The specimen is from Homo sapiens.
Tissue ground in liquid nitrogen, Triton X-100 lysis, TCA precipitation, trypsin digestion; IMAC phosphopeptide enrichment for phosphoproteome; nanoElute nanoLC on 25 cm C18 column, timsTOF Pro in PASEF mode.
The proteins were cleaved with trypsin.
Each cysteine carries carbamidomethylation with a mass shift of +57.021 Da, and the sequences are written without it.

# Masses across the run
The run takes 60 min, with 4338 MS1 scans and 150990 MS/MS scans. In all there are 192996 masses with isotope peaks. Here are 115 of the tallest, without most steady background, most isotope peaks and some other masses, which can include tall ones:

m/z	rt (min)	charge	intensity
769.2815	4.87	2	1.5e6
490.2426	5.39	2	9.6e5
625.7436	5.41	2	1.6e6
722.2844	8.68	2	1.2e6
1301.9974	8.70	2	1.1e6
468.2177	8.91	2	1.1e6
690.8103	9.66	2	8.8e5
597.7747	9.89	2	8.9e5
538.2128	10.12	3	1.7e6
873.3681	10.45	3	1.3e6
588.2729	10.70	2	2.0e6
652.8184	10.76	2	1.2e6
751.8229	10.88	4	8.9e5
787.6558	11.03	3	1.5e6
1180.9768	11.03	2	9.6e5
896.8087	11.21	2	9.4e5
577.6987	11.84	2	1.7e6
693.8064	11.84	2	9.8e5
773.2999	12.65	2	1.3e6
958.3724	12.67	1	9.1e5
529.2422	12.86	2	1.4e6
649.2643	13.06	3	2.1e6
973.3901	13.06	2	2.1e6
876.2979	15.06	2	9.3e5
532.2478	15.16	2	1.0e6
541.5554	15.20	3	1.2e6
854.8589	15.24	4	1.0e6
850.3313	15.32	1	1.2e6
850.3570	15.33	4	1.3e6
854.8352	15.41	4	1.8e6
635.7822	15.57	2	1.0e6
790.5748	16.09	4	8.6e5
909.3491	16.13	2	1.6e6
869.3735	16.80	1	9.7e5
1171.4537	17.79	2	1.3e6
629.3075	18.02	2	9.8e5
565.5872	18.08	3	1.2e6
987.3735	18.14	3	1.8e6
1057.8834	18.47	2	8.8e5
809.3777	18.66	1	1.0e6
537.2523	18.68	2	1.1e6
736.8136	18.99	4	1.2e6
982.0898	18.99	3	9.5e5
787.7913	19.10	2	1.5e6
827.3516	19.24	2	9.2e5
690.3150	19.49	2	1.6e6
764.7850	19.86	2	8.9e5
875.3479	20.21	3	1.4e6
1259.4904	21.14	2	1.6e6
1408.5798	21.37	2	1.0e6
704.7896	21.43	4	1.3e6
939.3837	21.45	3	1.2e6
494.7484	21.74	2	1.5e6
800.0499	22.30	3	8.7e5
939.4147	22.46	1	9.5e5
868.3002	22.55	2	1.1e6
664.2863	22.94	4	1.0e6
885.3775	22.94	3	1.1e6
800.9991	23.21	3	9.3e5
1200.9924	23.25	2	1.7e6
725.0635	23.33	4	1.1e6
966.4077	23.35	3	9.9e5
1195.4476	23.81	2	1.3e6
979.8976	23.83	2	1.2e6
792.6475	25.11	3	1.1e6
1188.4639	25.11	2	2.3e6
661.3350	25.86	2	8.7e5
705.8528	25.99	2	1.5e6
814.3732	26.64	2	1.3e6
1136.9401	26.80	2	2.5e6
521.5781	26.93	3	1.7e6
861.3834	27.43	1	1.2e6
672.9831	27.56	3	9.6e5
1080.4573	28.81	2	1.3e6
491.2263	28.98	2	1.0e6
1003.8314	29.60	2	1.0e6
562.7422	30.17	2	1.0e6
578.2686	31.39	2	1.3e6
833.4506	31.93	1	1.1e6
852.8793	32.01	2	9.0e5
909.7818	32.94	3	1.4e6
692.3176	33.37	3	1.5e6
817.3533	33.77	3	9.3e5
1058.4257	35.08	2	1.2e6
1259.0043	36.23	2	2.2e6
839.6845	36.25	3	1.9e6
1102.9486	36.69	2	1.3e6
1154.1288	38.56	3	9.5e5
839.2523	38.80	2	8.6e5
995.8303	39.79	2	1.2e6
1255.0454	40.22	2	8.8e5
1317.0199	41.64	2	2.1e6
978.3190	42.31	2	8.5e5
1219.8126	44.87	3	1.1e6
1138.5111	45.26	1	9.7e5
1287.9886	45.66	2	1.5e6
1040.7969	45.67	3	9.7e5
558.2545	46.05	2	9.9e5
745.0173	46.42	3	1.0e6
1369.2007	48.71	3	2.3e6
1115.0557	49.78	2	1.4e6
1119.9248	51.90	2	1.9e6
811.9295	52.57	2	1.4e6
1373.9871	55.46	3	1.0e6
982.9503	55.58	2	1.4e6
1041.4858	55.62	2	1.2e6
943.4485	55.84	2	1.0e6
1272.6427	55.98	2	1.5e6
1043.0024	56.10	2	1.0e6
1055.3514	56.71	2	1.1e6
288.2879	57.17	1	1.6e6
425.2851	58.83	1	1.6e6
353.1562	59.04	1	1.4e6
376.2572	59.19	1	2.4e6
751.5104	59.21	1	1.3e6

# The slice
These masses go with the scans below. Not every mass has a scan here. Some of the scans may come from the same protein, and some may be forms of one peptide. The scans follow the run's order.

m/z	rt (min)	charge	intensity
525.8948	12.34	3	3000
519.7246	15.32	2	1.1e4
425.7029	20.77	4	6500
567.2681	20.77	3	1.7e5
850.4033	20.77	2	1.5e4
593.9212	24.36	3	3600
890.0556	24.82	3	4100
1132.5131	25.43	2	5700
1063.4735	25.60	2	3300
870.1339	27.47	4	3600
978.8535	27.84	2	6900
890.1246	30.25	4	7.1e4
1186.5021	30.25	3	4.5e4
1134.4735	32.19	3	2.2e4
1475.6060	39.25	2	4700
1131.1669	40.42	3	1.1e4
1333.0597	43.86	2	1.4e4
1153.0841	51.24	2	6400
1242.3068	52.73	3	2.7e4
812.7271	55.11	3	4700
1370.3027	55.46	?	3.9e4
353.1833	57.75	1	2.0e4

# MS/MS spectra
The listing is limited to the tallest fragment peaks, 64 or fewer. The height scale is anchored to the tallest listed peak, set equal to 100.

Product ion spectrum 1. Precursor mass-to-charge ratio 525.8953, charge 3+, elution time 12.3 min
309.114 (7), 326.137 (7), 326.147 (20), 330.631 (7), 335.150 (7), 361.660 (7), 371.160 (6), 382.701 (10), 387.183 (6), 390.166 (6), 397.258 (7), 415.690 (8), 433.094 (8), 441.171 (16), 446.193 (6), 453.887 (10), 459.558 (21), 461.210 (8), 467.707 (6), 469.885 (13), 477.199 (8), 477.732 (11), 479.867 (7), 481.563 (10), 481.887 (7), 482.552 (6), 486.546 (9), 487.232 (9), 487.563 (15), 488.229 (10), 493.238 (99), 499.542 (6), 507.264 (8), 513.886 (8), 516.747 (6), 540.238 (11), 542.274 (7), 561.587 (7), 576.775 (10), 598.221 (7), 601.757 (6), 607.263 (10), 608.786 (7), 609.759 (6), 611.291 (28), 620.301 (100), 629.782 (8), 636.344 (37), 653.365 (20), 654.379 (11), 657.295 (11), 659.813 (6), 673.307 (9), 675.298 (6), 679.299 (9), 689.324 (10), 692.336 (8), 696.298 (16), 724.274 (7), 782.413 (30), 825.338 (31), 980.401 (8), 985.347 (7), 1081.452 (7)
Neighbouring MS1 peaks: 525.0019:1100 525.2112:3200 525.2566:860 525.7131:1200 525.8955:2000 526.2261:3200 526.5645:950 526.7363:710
What each peak is:
- 326.147: b3
- 382.701: y6-H2O++
- 397.258: y3
- 441.171: b4
- 477.199: b9-H3PO4++
- 493.238: prec-H3PO4+++
- 507.264: int. QQHL
- 540.238: b5
- 576.775: y10-H3PO4++
- 609.759: b11-H3PO4++
- 620.301: y11-H3PO4++
- 636.344: y5-NH3
- 653.365: y5
- 696.298: b7-H3PO4
- 782.413: y6
- 825.338: b8-H3PO4
- 1081.452: b10-H3PO4
Top hit: THSDVSS(ph)EQQHLK
P(correct): 55%
Close rivals: THSDVS(ph)SEQQHLK, 45%
The fragments leave the site open.
From: Glucocorticoid receptor (NR3C1, P04150)

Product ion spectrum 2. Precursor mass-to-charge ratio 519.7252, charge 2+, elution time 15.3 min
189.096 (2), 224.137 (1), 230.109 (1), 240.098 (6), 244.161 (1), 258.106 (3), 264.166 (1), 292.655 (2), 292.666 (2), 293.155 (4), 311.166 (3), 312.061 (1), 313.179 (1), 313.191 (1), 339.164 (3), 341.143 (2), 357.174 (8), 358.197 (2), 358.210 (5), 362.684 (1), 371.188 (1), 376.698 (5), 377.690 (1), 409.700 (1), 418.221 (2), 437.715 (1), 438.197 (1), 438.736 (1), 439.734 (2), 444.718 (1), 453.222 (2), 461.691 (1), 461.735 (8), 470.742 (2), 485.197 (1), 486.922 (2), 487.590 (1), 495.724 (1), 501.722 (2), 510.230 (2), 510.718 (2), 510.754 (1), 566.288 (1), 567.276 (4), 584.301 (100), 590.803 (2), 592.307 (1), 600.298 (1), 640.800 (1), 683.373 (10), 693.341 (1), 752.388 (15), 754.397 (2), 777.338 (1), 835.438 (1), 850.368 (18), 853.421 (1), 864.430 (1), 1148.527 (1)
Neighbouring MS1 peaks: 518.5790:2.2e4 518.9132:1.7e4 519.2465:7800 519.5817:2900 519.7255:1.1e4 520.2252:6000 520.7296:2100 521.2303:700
What each peak is:
- 244.161: y2
- 258.106: b3-H3PO4
- 292.655: y5++
- 341.143: int. PEN
- 357.174: b4-H3PO4
- 358.210: y3
- 376.698: y7-H3PO4++
- 438.197: int. PENP
- 470.742: prec-H3PO4++
- 510.718: prec-H2O++
- 566.288: y5-H2O
- 567.276: y5-NH3
- 584.301: y5
- 683.373: y6
- 752.388: y7-H3PO4
- 850.368: y7
Top hit: STS(ph)VPENPK
P(correct): 99%
From: Glucocorticoid receptor (NR3C1, P04150)

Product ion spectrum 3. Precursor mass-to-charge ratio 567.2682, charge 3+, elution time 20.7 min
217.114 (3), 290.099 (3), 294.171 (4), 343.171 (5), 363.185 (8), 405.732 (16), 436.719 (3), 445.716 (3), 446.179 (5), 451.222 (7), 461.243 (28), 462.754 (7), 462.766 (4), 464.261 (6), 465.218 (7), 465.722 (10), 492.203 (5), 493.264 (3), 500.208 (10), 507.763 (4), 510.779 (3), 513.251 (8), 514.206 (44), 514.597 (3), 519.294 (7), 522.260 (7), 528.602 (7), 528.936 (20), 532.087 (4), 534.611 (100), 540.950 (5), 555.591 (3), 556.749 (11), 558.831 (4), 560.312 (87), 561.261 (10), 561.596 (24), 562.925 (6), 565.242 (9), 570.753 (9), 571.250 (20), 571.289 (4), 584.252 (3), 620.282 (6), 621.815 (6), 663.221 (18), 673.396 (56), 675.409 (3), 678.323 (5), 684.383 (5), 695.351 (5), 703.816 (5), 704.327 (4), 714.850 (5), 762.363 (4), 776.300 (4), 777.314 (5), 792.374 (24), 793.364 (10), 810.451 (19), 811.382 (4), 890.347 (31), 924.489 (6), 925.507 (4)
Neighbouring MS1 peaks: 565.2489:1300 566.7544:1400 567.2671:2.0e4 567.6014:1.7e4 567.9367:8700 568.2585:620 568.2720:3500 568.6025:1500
What each peak is:
- 294.171: b2
- 343.171: y3-NH3
- 363.185: b3-H3PO4
- 405.732: y7++
- 461.243: y4
- 462.754: y8++
- 464.261: int. NHLV
- 465.218: b8-H3PO4++
- 510.779: y9-NH3++
- 514.206: b8++
- 519.294: y9++
- 534.611: prec-H3PO4+++
- 560.312: y5
- 561.261: prec-H2O+++
- 561.596: prec-NH3+++
- 565.242: b5-H3PO4
- 570.753: b9++
- 571.289: b10-H3PO4++
- 620.282: b10++
- 621.815: b11-H3PO4++
- 663.221: b5
- 673.396: y6
- 678.323: b6-H3PO4
- 703.816: y12++
- 776.300: b6
- 792.374: b7-H3PO4
- 810.451: y7
- 890.347: b7
- 924.489: y8
Top hit: RHS(ph)SDINHLVTQGR
P(correct): 80%
Close rivals: RHSS(ph)DINHLVTQGR, 20%
The fragments leave the site open.
From: Formin-binding protein 1-like (FNBP1L, Q5T0N5)

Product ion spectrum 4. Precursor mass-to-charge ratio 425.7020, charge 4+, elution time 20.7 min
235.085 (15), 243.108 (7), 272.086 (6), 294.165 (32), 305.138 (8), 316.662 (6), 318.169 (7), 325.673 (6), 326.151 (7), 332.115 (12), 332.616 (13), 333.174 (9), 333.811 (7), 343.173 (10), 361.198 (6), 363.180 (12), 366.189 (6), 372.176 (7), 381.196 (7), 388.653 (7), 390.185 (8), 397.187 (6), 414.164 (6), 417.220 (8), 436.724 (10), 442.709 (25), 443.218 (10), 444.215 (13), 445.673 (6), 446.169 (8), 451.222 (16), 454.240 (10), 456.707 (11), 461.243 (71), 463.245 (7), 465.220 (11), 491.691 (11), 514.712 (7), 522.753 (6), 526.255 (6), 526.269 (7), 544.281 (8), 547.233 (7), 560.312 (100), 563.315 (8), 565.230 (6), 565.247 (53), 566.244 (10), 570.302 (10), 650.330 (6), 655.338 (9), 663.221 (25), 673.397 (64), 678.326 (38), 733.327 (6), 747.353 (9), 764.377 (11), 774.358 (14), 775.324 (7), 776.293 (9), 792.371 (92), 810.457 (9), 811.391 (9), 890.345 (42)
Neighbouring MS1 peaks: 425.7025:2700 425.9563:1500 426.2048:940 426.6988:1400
What each peak is:
- 294.165: b2
- 332.115: b5++
- 343.173: y3-NH3
- 381.196: b3
- 388.653: b6++
- 444.215: y4-NH3
- 445.673: b7++
- 454.240: y8-NH3++
- 461.243: y4
- 465.220: b8-H3PO4++
- 560.312: y5
- 565.247: b5-H3PO4
- 663.221: b5
- 673.397: y6
- 678.326: b6-H3PO4
- 776.293: b6
- 792.371: b7-H3PO4
- 810.457: y7
- 890.345: b7
Top hit: RHSS(ph)DINHLVTQGR
P(correct): 65%
Close rivals: RHS(ph)SDINHLVTQGR, 35%
The fragments leave the site open.
From: Formin-binding protein 1-like (FNBP1L, Q5T0N5)

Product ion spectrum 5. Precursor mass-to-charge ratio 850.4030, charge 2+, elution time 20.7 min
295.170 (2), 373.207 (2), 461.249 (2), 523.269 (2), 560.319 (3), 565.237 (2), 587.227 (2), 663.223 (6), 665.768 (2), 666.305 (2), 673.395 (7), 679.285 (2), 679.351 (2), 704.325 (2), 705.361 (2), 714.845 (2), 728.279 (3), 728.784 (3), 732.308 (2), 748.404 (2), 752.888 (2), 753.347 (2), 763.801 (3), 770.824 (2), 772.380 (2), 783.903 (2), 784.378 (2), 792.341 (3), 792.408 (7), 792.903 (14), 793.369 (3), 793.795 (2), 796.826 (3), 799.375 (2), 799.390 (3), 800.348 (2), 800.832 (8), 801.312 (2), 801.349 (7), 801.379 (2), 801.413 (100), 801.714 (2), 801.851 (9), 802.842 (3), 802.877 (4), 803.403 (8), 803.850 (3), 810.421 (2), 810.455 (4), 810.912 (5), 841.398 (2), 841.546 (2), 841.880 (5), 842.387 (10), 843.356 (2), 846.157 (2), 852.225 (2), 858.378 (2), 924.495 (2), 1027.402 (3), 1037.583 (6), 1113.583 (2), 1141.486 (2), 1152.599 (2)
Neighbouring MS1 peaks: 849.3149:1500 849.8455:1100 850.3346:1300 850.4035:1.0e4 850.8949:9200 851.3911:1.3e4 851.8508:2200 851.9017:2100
What each peak is:
- 461.249: y4
- 560.319: y5
- 565.237: b5-H3PO4
- 663.223: b5
- 673.395: y6
- 801.413: prec-H3PO4++
- 810.455: y7
- 841.398: prec-H2O++
- 841.880: prec-NH3++
- 842.387: prec-NH3++ isotope
- 924.495: y8
- 1027.402: b8
- 1037.583: y9
- 1152.599: y10
Top hit: RHSS(ph)DINHLVTQGR
P(correct): 60%
Close rivals: RHS(ph)SDINHLVTQGR, 40%
The fragments leave the site open.
From: Formin-binding protein 1-like (FNBP1L, Q5T0N5)

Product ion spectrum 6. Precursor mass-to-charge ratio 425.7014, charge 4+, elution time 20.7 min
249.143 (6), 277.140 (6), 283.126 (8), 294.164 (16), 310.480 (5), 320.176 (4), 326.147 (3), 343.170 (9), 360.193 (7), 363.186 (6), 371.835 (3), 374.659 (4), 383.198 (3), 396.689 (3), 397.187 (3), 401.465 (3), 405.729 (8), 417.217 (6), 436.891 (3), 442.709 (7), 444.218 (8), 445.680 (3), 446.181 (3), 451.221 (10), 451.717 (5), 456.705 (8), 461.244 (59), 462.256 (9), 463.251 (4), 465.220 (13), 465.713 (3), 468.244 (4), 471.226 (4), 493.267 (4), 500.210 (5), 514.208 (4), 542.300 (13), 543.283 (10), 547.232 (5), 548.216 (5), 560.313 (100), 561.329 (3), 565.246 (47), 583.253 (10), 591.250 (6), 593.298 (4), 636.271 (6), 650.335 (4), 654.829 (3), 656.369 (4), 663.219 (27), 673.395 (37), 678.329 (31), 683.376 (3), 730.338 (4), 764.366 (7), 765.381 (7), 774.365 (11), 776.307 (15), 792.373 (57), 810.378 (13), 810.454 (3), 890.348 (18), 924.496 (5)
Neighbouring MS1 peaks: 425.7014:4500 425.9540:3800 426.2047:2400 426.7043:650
What each peak is:
- 277.140: b2-NH3
- 283.126: b5-H3PO4++
- 294.164: b2
- 343.170: y3-NH3
- 360.193: y3
- 363.186: b3-H3PO4
- 396.689: b7-H3PO4++
- 405.729: y7++
- 444.218: y4-NH3
- 445.680: b7++
- 446.181: b7++ isotope
- 461.244: y4
- 465.220: b8-H3PO4++
- 514.208: b8++
- 542.300: y5-H2O
- 543.283: y5-NH3
- 560.313: y5
- 565.246: b5-H3PO4
- 654.829: y12-H3PO4++
- 656.369: y6-NH3
- 663.219: b5
- 673.395: y6
- 678.329: b6-H3PO4
- 776.307: b6
- 792.373: b7-H3PO4
- 810.454: y7
- 890.348: b7
- 924.496: y8
Top hit: RHS(ph)SDINHLVTQGR
P(correct): 75%
Close rivals: RHSS(ph)DINHLVTQGR, 20%
The fragments leave the site open.
From: Formin-binding protein 1-like (FNBP1L, Q5T0N5)

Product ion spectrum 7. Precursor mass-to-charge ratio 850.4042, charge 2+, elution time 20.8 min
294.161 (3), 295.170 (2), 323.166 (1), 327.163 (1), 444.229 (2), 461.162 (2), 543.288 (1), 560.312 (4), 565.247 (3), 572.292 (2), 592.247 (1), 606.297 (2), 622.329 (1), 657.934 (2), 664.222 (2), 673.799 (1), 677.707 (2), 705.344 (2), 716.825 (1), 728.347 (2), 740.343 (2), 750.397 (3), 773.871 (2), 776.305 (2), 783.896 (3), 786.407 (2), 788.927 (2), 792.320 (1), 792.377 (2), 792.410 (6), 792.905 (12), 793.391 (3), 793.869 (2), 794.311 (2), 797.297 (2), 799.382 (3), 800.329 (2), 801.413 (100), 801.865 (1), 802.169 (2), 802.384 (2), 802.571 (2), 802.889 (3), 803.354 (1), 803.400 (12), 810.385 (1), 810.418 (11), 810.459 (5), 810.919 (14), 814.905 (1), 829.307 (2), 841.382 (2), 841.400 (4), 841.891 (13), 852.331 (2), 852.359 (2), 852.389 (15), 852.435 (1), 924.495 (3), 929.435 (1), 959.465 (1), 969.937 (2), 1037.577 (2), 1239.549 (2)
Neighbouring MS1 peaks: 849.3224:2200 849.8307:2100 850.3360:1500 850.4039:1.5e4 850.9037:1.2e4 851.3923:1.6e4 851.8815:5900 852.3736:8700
What each peak is:
- 294.161: b2
- 461.162: b3
- 543.288: y5-NH3
- 560.312: y5
- 565.247: b5-H3PO4
- 776.305: b6
- 792.377: b7-H3PO4
- 801.413: prec-H3PO4++
- 810.459: y7
- 841.400: prec-H2O++
- 841.891: prec-NH3++
- 924.495: y8
- 929.435: b8-H3PO4
- 1037.577: y9
- 1239.549: b10
Top hit: RHS(ph)SDINHLVTQGR
P(correct): 75%
Close rivals: RHSS(ph)DINHLVTQGR, 25%
The fragments leave the site open.
From: Formin-binding protein 1-like (FNBP1L, Q5T0N5)

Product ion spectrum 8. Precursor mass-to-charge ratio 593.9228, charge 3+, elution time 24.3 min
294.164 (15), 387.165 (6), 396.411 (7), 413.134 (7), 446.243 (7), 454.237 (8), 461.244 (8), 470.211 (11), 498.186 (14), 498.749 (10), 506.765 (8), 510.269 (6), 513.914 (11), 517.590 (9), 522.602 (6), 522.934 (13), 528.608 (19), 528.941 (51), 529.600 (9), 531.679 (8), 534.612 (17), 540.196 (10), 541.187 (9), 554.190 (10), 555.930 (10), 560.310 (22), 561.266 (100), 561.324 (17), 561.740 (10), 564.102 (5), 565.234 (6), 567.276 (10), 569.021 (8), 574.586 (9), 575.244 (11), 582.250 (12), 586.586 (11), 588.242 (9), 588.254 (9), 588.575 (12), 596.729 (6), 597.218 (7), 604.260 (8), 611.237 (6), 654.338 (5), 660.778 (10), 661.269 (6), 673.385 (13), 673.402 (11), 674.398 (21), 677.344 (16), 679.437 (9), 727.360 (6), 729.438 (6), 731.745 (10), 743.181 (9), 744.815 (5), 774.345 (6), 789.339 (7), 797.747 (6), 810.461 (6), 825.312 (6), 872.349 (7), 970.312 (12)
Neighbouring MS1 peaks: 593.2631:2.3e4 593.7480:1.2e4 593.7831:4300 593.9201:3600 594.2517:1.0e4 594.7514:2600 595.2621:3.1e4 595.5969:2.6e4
What each peak is:
- 294.164: b2
- 454.237: y8-NH3++
- 461.244: y4
- 554.190: b8++
- 560.310: y5
- 561.266: prec-H3PO4+++
- 561.740: b9-H3PO4++
- 588.254: prec-NH3+++
- 673.402: y6
- 743.181: b5
- 810.461: y7
- 872.349: b7-H3PO4
- 970.312: b7
Top hit: RHS(ph)S(ph)DINHLVTQGR
P(correct): 90%
From: Formin-binding protein 1-like (FNBP1L, Q5T0N5)

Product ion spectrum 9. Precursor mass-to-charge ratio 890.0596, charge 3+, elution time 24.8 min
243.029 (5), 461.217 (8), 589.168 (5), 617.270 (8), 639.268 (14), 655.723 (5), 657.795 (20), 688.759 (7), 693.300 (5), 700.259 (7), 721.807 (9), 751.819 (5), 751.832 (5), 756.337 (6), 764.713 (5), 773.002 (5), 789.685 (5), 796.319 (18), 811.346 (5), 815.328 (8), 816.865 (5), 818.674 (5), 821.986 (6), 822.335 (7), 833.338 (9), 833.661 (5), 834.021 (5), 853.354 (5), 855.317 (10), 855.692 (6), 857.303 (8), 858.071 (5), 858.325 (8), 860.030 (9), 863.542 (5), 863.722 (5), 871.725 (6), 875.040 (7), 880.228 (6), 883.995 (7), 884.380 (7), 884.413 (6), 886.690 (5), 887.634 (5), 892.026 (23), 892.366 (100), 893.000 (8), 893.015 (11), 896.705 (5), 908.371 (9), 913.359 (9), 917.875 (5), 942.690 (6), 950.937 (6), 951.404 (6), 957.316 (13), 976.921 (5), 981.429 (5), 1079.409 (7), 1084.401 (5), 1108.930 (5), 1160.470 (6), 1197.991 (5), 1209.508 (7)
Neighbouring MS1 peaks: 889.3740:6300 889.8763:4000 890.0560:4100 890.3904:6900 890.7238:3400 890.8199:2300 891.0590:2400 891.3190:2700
What each peak is:
- 657.795: b11++
- 811.346: b14++
- 853.354: b15-NH3++
- 884.380: prec-NH3+++
- 1197.991: b21++
- 1209.508: y21++
Top hit: HLVTQGRES(ph)PEGSYTDDANQEVR
P(correct): 45%
Close rivals: HLVT(ph)QGRESPEGSYTDDANQEVR, 5%; HLVTQGRESPEGSY(ph)TDDANQEVR, 5%
The fragments leave the site open.
From: Formin-binding protein 1-like (FNBP1L, Q5T0N5), if the peptide is right

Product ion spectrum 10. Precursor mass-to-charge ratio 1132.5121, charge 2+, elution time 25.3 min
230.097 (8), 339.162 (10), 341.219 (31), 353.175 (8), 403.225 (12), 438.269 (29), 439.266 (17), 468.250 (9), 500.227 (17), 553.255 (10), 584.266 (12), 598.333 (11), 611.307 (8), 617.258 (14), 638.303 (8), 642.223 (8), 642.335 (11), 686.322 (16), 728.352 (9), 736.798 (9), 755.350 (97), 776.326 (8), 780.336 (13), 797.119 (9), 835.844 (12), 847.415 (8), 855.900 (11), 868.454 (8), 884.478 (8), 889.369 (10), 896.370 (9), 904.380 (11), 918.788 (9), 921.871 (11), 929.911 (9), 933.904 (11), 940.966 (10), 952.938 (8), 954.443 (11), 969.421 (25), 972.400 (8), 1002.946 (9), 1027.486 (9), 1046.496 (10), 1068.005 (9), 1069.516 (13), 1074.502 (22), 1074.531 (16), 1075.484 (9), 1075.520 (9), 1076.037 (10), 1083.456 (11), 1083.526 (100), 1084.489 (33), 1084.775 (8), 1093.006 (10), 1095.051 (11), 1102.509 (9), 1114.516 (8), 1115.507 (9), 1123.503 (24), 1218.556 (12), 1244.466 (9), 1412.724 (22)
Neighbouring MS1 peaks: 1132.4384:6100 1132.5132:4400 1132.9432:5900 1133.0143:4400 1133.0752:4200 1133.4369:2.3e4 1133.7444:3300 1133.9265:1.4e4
What each peak is:
- 341.219: y3
- 438.269: y4
- 500.227: b4
- 686.322: b6
- 755.350: b7-H3PO4
- 1083.526: prec-H3PO4++
- 1123.503: prec-H2O++
Top hit: MRPDVSS(ph)PPSSSSTATTGPPPK
P(correct): 35%
Close rivals: MRPDVSSPPSS(ph)SSTATTGPPPK, 5%
The fragments leave the site open.
From: Glucocorticoid receptor (NR3C1, P04150), if the peptide is right

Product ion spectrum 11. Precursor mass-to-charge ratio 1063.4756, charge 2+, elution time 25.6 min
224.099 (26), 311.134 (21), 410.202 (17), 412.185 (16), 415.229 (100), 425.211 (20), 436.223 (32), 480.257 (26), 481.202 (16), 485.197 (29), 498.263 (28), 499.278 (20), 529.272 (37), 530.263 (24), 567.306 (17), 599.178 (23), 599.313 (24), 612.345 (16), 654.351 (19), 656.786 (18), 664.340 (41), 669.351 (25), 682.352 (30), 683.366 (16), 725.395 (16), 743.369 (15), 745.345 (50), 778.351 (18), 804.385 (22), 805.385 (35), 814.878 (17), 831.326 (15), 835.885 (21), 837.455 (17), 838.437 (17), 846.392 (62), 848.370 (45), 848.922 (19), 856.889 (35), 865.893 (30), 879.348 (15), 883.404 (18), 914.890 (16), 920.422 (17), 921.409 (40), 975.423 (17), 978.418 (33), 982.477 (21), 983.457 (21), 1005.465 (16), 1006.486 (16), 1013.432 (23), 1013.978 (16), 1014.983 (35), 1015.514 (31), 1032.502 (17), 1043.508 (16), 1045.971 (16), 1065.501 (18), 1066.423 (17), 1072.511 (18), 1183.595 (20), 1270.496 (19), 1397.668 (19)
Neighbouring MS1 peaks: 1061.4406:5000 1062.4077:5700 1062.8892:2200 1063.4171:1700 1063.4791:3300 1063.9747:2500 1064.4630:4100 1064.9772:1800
What each peak is:
- 410.202: b4-NH3
- 415.229: y4
- 480.257: b5-H2O
- 498.263: b5
- 529.272: y5
- 599.313: b6
- 682.352: b7-H2O
- 745.345: y7
- 838.437: b9-H2O
- 846.392: y8
- 978.418: y18++
- 1270.496: y11
Top hit: GIQQATTGVS(ph)QETSENPGNK
P(correct): 85%
Close rivals: GIQQATT(ph)GVSQETSENPGNK, 5%
The fragments leave the site open.
From: Glucocorticoid receptor (NR3C1, P04150)

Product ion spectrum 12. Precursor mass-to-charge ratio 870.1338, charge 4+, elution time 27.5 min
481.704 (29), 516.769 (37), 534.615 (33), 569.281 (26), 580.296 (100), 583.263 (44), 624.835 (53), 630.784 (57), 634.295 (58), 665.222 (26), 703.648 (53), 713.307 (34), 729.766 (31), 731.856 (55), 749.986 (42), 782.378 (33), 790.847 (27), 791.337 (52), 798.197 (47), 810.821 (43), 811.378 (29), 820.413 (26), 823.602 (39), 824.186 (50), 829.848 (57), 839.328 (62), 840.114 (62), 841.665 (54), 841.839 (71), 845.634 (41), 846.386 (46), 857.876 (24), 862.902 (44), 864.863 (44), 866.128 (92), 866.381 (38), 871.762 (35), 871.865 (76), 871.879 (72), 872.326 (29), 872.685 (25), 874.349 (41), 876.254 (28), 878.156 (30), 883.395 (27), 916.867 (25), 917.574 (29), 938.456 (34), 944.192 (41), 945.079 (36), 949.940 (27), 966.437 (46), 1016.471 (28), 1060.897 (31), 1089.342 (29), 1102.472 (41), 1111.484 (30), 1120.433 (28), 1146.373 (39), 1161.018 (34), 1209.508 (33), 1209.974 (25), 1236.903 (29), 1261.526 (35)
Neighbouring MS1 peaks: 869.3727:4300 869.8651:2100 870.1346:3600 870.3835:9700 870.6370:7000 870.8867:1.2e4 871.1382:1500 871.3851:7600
What each peak is:
- 534.615: b14+++
- 580.296: b10++
- 583.263: b5
- 845.634: prec-H3PO4++++
- 874.349: y15++
- 945.079: b25+++
- 1209.508: y21++
Top hit: RHSSDINHLVTQGRESPEGSY(ph)TDDANQEVR
P(correct): 40%
Close rivals: RHSSDINHLVTQGRES(ph)PEGSYTDDANQEVR, 15%
The fragments leave the site open.
From: Formin-binding protein 1-like (FNBP1L, Q5T0N5), if the peptide is right

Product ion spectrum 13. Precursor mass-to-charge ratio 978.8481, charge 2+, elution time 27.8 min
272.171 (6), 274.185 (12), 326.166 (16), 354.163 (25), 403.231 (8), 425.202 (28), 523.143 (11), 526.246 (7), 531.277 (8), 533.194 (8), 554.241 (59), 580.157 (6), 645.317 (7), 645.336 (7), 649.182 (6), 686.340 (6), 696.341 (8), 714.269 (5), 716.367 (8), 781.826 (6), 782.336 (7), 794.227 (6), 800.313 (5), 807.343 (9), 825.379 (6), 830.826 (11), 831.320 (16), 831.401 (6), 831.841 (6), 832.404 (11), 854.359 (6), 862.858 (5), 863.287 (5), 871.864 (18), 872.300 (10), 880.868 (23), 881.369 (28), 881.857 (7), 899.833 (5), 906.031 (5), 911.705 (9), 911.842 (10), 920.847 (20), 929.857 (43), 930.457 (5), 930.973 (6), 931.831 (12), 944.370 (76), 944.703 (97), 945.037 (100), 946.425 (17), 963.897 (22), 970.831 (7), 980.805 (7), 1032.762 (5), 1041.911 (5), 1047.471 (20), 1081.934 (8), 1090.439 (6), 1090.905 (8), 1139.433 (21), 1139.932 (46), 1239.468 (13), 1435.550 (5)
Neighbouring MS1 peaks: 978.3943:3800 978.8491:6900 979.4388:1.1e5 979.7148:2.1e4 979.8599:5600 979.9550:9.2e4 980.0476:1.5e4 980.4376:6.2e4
What each peak is:
- 274.185: y2
- 403.231: y3
- 523.143: b4
- 580.157: b5
- 645.336: y5
- 649.182: b6-H3PO4
- 716.367: y6
- 781.826: y14-H3PO4++
- 830.826: y14++
- 831.320: y14++ isotope
- 831.401: y7
- 929.857: prec-H3PO4++
- 946.425: y8
- 1047.471: y9
Top hit: ES(ph)PEGS(ph)YTDDANQEVR
P(correct): 90%
Close rivals: ES(ph)PEGSY(ph)TDDANQEVR, 10%
The fragments leave the site open.
From: Formin-binding protein 1-like (FNBP1L, Q5T0N5)

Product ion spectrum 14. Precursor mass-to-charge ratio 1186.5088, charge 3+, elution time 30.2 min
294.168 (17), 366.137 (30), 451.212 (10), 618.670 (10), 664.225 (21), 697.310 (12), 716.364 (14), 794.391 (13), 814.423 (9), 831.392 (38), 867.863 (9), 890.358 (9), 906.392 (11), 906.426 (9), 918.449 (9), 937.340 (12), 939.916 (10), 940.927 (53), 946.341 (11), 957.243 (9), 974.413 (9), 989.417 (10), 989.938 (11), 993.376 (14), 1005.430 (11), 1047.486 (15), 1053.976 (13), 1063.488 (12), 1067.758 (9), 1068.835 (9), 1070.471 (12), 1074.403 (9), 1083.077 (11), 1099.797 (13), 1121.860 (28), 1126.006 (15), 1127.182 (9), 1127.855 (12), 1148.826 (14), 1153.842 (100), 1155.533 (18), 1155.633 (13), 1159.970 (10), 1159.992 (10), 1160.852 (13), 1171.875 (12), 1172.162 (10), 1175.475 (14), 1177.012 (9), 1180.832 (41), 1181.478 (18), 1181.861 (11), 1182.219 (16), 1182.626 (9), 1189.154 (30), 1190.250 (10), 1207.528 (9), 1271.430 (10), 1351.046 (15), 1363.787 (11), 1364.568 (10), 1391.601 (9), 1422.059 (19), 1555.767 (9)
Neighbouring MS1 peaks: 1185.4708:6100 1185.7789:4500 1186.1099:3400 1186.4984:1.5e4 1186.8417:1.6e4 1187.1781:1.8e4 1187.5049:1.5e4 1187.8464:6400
What each peak is:
- 294.168: b2
- 716.364: y6
- 831.392: y7
- 890.358: b7
- 989.417: b16++
- 1047.486: y9
- 1153.842: prec-H3PO4+++
- 1159.970: y20++
- 1180.832: prec-NH3+++
- 1391.601: y24++
Top hit: RHS(ph)SDINHLVTQGRES(ph)PEGSYTDDANQEVR
P(correct): 35%
Close rivals: RHSS(ph)DINHLVTQGRES(ph)PEGSYTDDANQEVR, 30%; RHS(ph)SDINHLVT(ph)QGRESPEGSYTDDANQEVR, 10%; RHSS(ph)DINHLVT(ph)QGRESPEGSYTDDANQEVR, 5%
The fragments leave the site open.
From: Formin-binding protein 1-like (FNBP1L, Q5T0N5), if the peptide is right

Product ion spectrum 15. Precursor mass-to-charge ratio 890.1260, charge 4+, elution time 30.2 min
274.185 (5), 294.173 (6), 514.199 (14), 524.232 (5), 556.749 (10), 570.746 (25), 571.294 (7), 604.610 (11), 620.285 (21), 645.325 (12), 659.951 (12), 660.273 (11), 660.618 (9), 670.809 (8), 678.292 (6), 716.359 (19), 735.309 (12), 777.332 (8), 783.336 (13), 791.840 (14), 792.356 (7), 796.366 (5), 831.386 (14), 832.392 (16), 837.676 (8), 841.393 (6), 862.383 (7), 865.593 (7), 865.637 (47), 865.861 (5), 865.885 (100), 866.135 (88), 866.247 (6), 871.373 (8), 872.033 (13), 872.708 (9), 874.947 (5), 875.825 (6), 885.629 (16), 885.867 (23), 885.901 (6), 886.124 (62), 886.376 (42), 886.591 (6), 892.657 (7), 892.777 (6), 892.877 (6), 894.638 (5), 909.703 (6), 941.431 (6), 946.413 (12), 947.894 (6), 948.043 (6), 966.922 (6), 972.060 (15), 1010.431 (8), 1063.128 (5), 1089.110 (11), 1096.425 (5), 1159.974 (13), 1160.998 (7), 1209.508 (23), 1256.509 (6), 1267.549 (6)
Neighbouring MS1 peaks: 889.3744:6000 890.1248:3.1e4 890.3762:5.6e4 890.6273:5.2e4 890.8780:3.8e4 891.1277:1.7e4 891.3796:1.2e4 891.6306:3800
What each peak is:
- 274.185: y2
- 514.199: b8++
- 524.232: y9++
- 570.746: b9++
- 571.294: b10-H3PO4++
- 620.285: b10++
- 645.325: y5
- 659.951: b16+++
- 670.809: b11++
- 716.359: y6
- 735.309: b18+++
- 783.336: b20+++
- 792.356: b7-H3PO4
- 831.386: y7
- 832.392: b14-H2O++
- 837.676: b21+++
- 841.393: b14++
- 865.637: prec-H3PO4++++
- 865.885: prec-H3PO4++++ isotope
- 866.135: prec-H3PO4++++ 2nd isotope
- 871.373: b22+++
- 885.629: prec-H2O++++
- 885.867: prec-NH3++++
- 886.124: prec-NH3++++ isotope
- 886.376: prec-NH3++++ 2nd isotope
- 909.703: b23+++
- 946.413: y8
- 948.043: b24+++
- 1159.974: y20++
- 1209.508: y21++
Top hit: RHS(ph)SDINHLVTQGRES(ph)PEGSYTDDANQEVR
P(correct): 30%
Close rivals: RHSS(ph)DINHLVTQGRES(ph)PEGSYTDDANQEVR, 30%; RHS(ph)SDINHLVTQGRESPEGSY(ph)TDDANQEVR, 15%; RHSS(ph)DINHLVTQGRESPEGSY(ph)TDDANQEVR, 10%
The fragments leave the site open.
From: Formin-binding protein 1-like (FNBP1L, Q5T0N5)

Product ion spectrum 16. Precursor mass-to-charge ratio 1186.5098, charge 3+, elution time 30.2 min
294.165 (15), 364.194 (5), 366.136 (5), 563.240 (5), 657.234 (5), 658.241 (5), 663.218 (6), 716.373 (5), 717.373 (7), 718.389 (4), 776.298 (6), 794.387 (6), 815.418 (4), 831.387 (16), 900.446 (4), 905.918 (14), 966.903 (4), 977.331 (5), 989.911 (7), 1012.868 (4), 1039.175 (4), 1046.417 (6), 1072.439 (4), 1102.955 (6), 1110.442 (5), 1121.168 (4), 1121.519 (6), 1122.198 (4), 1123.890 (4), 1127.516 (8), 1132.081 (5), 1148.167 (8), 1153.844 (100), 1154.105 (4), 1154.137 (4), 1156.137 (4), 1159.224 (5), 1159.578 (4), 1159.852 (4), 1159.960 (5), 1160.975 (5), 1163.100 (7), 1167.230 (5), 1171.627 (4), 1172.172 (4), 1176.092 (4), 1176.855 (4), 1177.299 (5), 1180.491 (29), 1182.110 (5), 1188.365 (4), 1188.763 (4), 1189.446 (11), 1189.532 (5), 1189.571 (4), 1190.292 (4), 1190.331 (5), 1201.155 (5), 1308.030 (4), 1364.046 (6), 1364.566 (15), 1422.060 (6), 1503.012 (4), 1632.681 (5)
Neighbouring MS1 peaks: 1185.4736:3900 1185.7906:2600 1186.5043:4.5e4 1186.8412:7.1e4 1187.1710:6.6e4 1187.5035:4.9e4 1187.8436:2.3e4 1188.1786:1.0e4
What each peak is:
- 294.165: b2
- 663.218: b5
- 716.373: y6
- 776.298: b6
- 831.387: y7
- 900.446: b16-H3PO4++
- 905.918: b15++
- 1153.844: prec-H3PO4+++
- 1159.960: y20++
- 1180.491: prec-H2O+++
- 1364.046: b23++
- 1632.681: y28++
Top hit: RHS(ph)SDINHLVTQGRESPEGS(ph)YTDDANQEVR
P(correct): 15%
Close rivals: RHSS(ph)DINHLVTQGRESPEGS(ph)YTDDANQEVR, 15%; RHS(ph)SDINHLVTQGRES(ph)PEGSYTDDANQEVR, 10%; RHSS(ph)DINHLVTQGRES(ph)PEGSYTDDANQEVR, 10%
The fragments leave the site open.
From: Formin-binding protein 1-like (FNBP1L, Q5T0N5), if the peptide is right

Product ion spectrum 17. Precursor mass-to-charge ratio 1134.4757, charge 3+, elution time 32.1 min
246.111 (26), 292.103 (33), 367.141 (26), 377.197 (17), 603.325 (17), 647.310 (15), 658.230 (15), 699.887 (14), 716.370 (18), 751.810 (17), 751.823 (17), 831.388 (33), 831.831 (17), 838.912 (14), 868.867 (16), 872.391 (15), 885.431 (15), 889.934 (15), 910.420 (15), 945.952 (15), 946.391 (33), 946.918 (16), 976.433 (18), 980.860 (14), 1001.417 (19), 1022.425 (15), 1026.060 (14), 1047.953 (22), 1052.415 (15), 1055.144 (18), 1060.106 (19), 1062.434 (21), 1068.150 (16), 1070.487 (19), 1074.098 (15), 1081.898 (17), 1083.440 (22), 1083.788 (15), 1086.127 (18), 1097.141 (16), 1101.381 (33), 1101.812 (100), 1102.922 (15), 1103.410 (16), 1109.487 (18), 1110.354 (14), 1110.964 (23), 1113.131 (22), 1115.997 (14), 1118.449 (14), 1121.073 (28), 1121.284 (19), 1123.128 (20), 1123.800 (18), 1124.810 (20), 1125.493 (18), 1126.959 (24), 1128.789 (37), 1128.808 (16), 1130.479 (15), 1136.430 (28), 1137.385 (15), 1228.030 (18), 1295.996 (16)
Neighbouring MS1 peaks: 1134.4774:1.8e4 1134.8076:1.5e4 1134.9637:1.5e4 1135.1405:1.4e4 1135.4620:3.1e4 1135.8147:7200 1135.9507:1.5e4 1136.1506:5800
What each peak is:
- 716.370: y6
- 831.388: y7
- 1101.812: prec-H3PO4+++
- 1128.789: prec-NH3+++
Top hit: HS(ph)SDINHLVTQGRES(ph)PEGSYTDDANQEVR
P(correct): 15%
Close rivals: HSS(ph)DINHLVTQGRES(ph)PEGSYTDDANQEVR, 10%; HS(ph)S(ph)DINHLVTQGRESPEGSYTDDANQEVR, 10%; HS(ph)SDINHLVTQGRESPEGSY(ph)TDDANQEVR, 5%
The fragments leave the site open.
From: Formin-binding protein 1-like (FNBP1L, Q5T0N5), if the peptide is right

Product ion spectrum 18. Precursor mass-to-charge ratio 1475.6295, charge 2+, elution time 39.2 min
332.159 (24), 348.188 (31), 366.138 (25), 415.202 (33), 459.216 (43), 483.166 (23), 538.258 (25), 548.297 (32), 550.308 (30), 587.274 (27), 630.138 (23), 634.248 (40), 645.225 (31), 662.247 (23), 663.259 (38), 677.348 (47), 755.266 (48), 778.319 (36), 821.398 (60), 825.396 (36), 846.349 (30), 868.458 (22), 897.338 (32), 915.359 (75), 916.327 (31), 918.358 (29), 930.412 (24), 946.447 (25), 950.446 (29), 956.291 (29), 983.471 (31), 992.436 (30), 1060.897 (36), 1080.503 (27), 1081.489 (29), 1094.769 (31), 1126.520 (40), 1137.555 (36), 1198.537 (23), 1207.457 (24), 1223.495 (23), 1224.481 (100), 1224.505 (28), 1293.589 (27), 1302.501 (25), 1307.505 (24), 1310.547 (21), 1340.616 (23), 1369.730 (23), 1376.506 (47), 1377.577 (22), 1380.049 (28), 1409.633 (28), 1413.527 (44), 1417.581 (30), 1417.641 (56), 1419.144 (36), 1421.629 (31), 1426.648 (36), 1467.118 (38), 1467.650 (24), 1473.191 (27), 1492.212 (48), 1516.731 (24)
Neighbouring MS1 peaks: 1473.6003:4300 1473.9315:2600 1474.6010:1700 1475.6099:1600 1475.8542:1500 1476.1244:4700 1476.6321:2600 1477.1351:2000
What each peak is:
- 348.188: y3
- 415.202: b3
- 548.297: y5
- 645.225: b5-NH3
- 662.247: b5
- 677.348: y6
- 821.398: y8
- 846.349: b7
- 915.359: b8-H3PO4
- 950.446: y9
- 1223.495: b10
- 1224.505: b10 isotope
- 1302.501: b11-H2O
- 1417.581: b12
- 1426.648: prec-H3PO4++
- 1467.118: prec-NH3++
Top hit: ERECSPSS(ph)PLPPLPEDEEGSEVTNSK
P(correct): 80%
Close rivals: ERECSPS(ph)SPLPPLPEDEEGSEVTNSK, 5%
The fragments leave the site open.
From: Protein lin-37 homolog (LIN37, Q96GY3)

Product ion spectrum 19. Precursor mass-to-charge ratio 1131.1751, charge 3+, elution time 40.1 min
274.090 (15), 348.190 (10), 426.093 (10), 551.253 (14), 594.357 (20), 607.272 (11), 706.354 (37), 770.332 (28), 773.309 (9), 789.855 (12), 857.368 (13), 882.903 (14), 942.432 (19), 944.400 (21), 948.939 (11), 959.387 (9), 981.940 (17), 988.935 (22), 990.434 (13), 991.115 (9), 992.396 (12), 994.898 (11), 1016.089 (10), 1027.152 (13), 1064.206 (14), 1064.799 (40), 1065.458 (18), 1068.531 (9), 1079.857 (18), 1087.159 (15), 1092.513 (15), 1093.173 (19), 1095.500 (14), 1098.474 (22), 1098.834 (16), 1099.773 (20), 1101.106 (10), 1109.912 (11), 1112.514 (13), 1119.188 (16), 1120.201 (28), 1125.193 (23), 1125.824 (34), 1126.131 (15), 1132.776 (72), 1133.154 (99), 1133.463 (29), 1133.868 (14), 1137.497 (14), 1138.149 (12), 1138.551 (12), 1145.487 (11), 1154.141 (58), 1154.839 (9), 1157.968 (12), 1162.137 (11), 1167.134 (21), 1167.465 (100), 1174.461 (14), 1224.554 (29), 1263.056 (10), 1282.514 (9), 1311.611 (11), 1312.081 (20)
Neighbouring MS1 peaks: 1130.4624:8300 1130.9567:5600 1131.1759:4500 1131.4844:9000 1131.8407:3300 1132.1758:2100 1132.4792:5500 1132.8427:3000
What each peak is:
- 348.190: b3
- 607.272: b6
- 706.354: y15++
- 770.332: b7
- 789.855: y16++
- 857.368: b8
- 882.903: y18++
- 944.400: b9
- 988.935: y20++
- 990.434: b19-H3PO4++
- 1224.554: y24++
Top hit: TVFSN(deam)GYSSPSMRPDVSS(ph)PPSSSSTATTGPPPK
P(correct): 60%
From: Glucocorticoid receptor (NR3C1, P04150), if the peptide is right

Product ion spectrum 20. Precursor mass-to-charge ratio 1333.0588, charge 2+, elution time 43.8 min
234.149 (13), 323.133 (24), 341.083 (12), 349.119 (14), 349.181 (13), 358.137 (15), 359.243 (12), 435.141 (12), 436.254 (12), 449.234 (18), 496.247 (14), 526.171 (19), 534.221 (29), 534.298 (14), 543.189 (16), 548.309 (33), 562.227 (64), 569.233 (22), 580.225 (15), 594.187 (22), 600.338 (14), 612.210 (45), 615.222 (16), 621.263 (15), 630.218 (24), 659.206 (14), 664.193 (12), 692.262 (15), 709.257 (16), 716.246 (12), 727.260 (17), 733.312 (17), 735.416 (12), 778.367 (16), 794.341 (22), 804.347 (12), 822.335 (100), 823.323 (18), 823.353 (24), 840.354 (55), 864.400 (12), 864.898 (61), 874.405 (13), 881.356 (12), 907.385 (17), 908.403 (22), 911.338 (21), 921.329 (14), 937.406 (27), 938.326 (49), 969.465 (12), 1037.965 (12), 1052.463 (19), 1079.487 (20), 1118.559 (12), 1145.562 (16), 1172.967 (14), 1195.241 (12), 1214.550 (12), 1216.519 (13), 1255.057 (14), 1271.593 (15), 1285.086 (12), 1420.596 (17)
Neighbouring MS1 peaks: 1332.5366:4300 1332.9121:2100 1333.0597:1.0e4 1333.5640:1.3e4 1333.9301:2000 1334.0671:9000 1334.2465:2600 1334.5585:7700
What each peak is:
- 234.149: y2
- 449.234: y4
- 543.189: b5-H3PO4
- 548.309: y5
- 630.218: b6-H3PO4
- 727.260: b7-H3PO4
- 840.354: b8-H3PO4
- 864.400: y16++
- 937.406: b9-H3PO4
- 938.326: b8
- 969.465: y18++
- 1079.487: y10
- 1420.596: y13
Top hit: ECS(ph)PSSPLPPLPEDEEGSEVTNSK
P(correct): 40%
Close rivals: ECSPSS(ph)PLPPLPEDEEGSEVTNSK, 35%; ECSPS(ph)SPLPPLPEDEEGSEVTNSK, 15%
The fragments leave the site open.
From: Protein lin-37 homolog (LIN37, Q96GY3)

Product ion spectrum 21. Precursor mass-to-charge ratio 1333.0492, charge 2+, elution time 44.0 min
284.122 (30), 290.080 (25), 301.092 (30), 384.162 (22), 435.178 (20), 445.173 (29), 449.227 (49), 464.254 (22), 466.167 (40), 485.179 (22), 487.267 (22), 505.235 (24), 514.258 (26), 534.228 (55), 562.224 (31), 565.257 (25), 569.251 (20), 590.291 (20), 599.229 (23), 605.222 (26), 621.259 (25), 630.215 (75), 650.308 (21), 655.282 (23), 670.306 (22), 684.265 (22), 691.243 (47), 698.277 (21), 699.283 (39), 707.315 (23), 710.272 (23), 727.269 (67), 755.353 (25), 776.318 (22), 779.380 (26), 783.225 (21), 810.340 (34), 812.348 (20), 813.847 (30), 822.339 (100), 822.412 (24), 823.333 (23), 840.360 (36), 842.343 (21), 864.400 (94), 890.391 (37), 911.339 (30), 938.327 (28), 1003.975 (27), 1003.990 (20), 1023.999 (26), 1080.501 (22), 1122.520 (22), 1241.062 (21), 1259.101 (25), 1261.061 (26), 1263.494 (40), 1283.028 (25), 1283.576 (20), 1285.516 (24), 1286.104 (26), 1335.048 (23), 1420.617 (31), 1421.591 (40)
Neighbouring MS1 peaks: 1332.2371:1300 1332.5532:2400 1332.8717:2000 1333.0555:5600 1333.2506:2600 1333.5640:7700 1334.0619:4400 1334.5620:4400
What each peak is:
- 290.080: b2
- 449.227: y4
- 562.224: int. PSS(ph)PL
- 630.215: b6-H3PO4
- 727.269: b7-H3PO4
- 840.360: b8-H3PO4
- 864.400: y16++
- 938.327: b8
- 1003.975: y19-H3PO4++
- 1420.617: y13
Top hit: ECSPSS(ph)PLPPLPEDEEGSEVTNSK
P(correct): 65%
Close rivals: ECS(ph)PSSPLPPLPEDEEGSEVTNSK, 15%; ECSPS(ph)SPLPPLPEDEEGSEVTNSK, 5%
The fragments leave the site open.
From: Protein lin-37 homolog (LIN37, Q96GY3)

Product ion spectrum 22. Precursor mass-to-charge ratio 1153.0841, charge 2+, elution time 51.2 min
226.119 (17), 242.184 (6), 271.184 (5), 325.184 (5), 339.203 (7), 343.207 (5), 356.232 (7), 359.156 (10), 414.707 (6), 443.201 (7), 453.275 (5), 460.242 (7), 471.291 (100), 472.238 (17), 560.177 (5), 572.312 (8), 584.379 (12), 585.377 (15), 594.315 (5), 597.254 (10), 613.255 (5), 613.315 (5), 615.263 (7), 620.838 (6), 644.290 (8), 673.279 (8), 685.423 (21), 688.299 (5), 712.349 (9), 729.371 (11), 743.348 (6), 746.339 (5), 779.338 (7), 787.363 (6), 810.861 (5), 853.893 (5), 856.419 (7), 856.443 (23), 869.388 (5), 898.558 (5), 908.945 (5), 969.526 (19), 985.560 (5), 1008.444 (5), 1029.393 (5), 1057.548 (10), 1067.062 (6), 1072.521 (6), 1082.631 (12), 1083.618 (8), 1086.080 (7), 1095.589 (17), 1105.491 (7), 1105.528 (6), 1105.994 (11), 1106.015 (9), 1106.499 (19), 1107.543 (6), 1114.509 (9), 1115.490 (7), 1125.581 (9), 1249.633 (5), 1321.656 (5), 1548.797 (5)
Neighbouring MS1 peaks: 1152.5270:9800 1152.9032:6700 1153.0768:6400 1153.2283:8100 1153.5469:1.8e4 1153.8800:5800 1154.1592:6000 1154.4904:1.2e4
What each peak is:
- 226.119: int. PQ
- 242.184: b2
- 325.184: int. PQV
- 339.203: b3-H2O
- 356.232: y3-H2O
- 359.156: int. KDN(deam)
- 471.291: y4
- 472.238: b4
- 584.379: y5
- 644.290: b6
- 685.423: y6
- 712.349: b14-H3PO4++
- 856.443: b8
- 908.945: b17-H2O++
- 969.526: b9
- 985.560: y9
- 1082.631: y10
- 1125.581: b11-H3PO4
- 1249.633: y11
- 1548.797: y14
Top hit: IKDN(deam)GDLVLSS(ph)PSNVTLPQVK
P(correct): 90%
From: Glucocorticoid receptor (NR3C1, P04150)

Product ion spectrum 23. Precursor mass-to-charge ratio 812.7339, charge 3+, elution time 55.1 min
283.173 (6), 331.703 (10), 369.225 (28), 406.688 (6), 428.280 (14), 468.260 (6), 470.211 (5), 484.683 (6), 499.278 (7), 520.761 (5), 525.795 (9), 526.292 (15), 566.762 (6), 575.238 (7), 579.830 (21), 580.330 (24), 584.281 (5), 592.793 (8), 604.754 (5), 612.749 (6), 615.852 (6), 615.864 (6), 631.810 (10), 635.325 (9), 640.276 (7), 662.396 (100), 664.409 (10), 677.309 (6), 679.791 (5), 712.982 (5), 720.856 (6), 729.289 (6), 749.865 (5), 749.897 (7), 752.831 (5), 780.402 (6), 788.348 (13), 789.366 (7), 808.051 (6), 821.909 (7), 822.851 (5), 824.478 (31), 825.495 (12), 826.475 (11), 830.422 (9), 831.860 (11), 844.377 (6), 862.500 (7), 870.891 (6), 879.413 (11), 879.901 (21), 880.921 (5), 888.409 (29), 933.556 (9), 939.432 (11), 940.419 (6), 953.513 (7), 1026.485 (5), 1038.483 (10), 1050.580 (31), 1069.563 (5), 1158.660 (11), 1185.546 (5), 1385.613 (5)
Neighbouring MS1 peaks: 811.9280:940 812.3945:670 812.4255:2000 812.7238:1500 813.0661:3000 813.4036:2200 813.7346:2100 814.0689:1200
What each peak is: none made
Top hit: no peptide assigned

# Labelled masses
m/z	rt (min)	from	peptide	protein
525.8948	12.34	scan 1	THSDVSS(ph)EQQHLK (site uncertain)	NR3C1
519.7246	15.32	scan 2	STS(ph)VPENPK	NR3C1
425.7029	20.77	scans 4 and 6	RHS(ph)SDINHLVTQGR (site uncertain)	FNBP1L
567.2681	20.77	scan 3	RHS(ph)SDINHLVTQGR (site uncertain)	FNBP1L
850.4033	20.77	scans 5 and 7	RHS(ph)SDINHLVTQGR (site uncertain)	FNBP1L
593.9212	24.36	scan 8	RHS(ph)S(ph)DINHLVTQGR	FNBP1L
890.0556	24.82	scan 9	HLVTQGRES(ph)PEGSYTDDANQEVR (only a guess)	FNBP1L, if the peptide is right
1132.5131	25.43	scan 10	MRPDVSS(ph)PPSSSSTATTGPPPK (only a guess)	NR3C1, if the peptide is right
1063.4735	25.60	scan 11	GIQQATTGVS(ph)QETSENPGNK (site uncertain)	NR3C1
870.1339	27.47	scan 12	RHSSDINHLVTQGRESPEGSY(ph)TDDANQEVR (only a guess)	FNBP1L, if the peptide is right
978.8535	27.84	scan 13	ES(ph)PEGS(ph)YTDDANQEVR (site uncertain)	FNBP1L
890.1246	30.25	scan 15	RHS(ph)SDINHLVTQGRES(ph)PEGSYTDDANQEVR (site uncertain)	FNBP1L
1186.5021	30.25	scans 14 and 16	RHS(ph)SDINHLVTQGRES(ph)PEGSYTDDANQEVR (only a guess)	FNBP1L, if the peptide is right
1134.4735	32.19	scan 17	HS(ph)SDINHLVTQGRES(ph)PEGSYTDDANQEVR (only a guess)	FNBP1L, if the peptide is right
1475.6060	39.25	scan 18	ERECSPSS(ph)PLPPLPEDEEGSEVTNSK (site uncertain)	LIN37
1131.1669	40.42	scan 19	TVFSN(deam)GYSSPSMRPDVSS(ph)PPSSSSTATTGPPPK (uncertain)	NR3C1, if the peptide is right
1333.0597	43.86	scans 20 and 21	ECSPSS(ph)PLPPLPEDEEGSEVTNSK (site uncertain)	LIN37
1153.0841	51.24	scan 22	IKDN(deam)GDLVLSS(ph)PSNVTLPQVK	NR3C1
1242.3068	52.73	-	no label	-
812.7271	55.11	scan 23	no label	-
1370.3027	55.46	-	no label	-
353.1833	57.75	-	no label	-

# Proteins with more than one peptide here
- Scans 1, 2, 11 and 22: 4 peptides of Glucocorticoid receptor (NR3C1, P04150). These scans cover residues 132-140, 159-171, 257-277 and 499-518 of its 777 residues. Scans 10 and 19 may belong here too.
- Scans 3, 4, 5, 6, 7, 8, 13 and 15: 3 peptides of Formin-binding protein 1-like (FNBP1L, Q5T0N5). These scans cover residues 486-515 of its 605 residues. Scans 9, 12, 14, 16 and 17 may belong here too.
- Scans 18, 20 and 21: 2 peptides of Protein lin-37 homolog (LIN37, Q96GY3). These scans cover residues 131-156 of its 246 residues.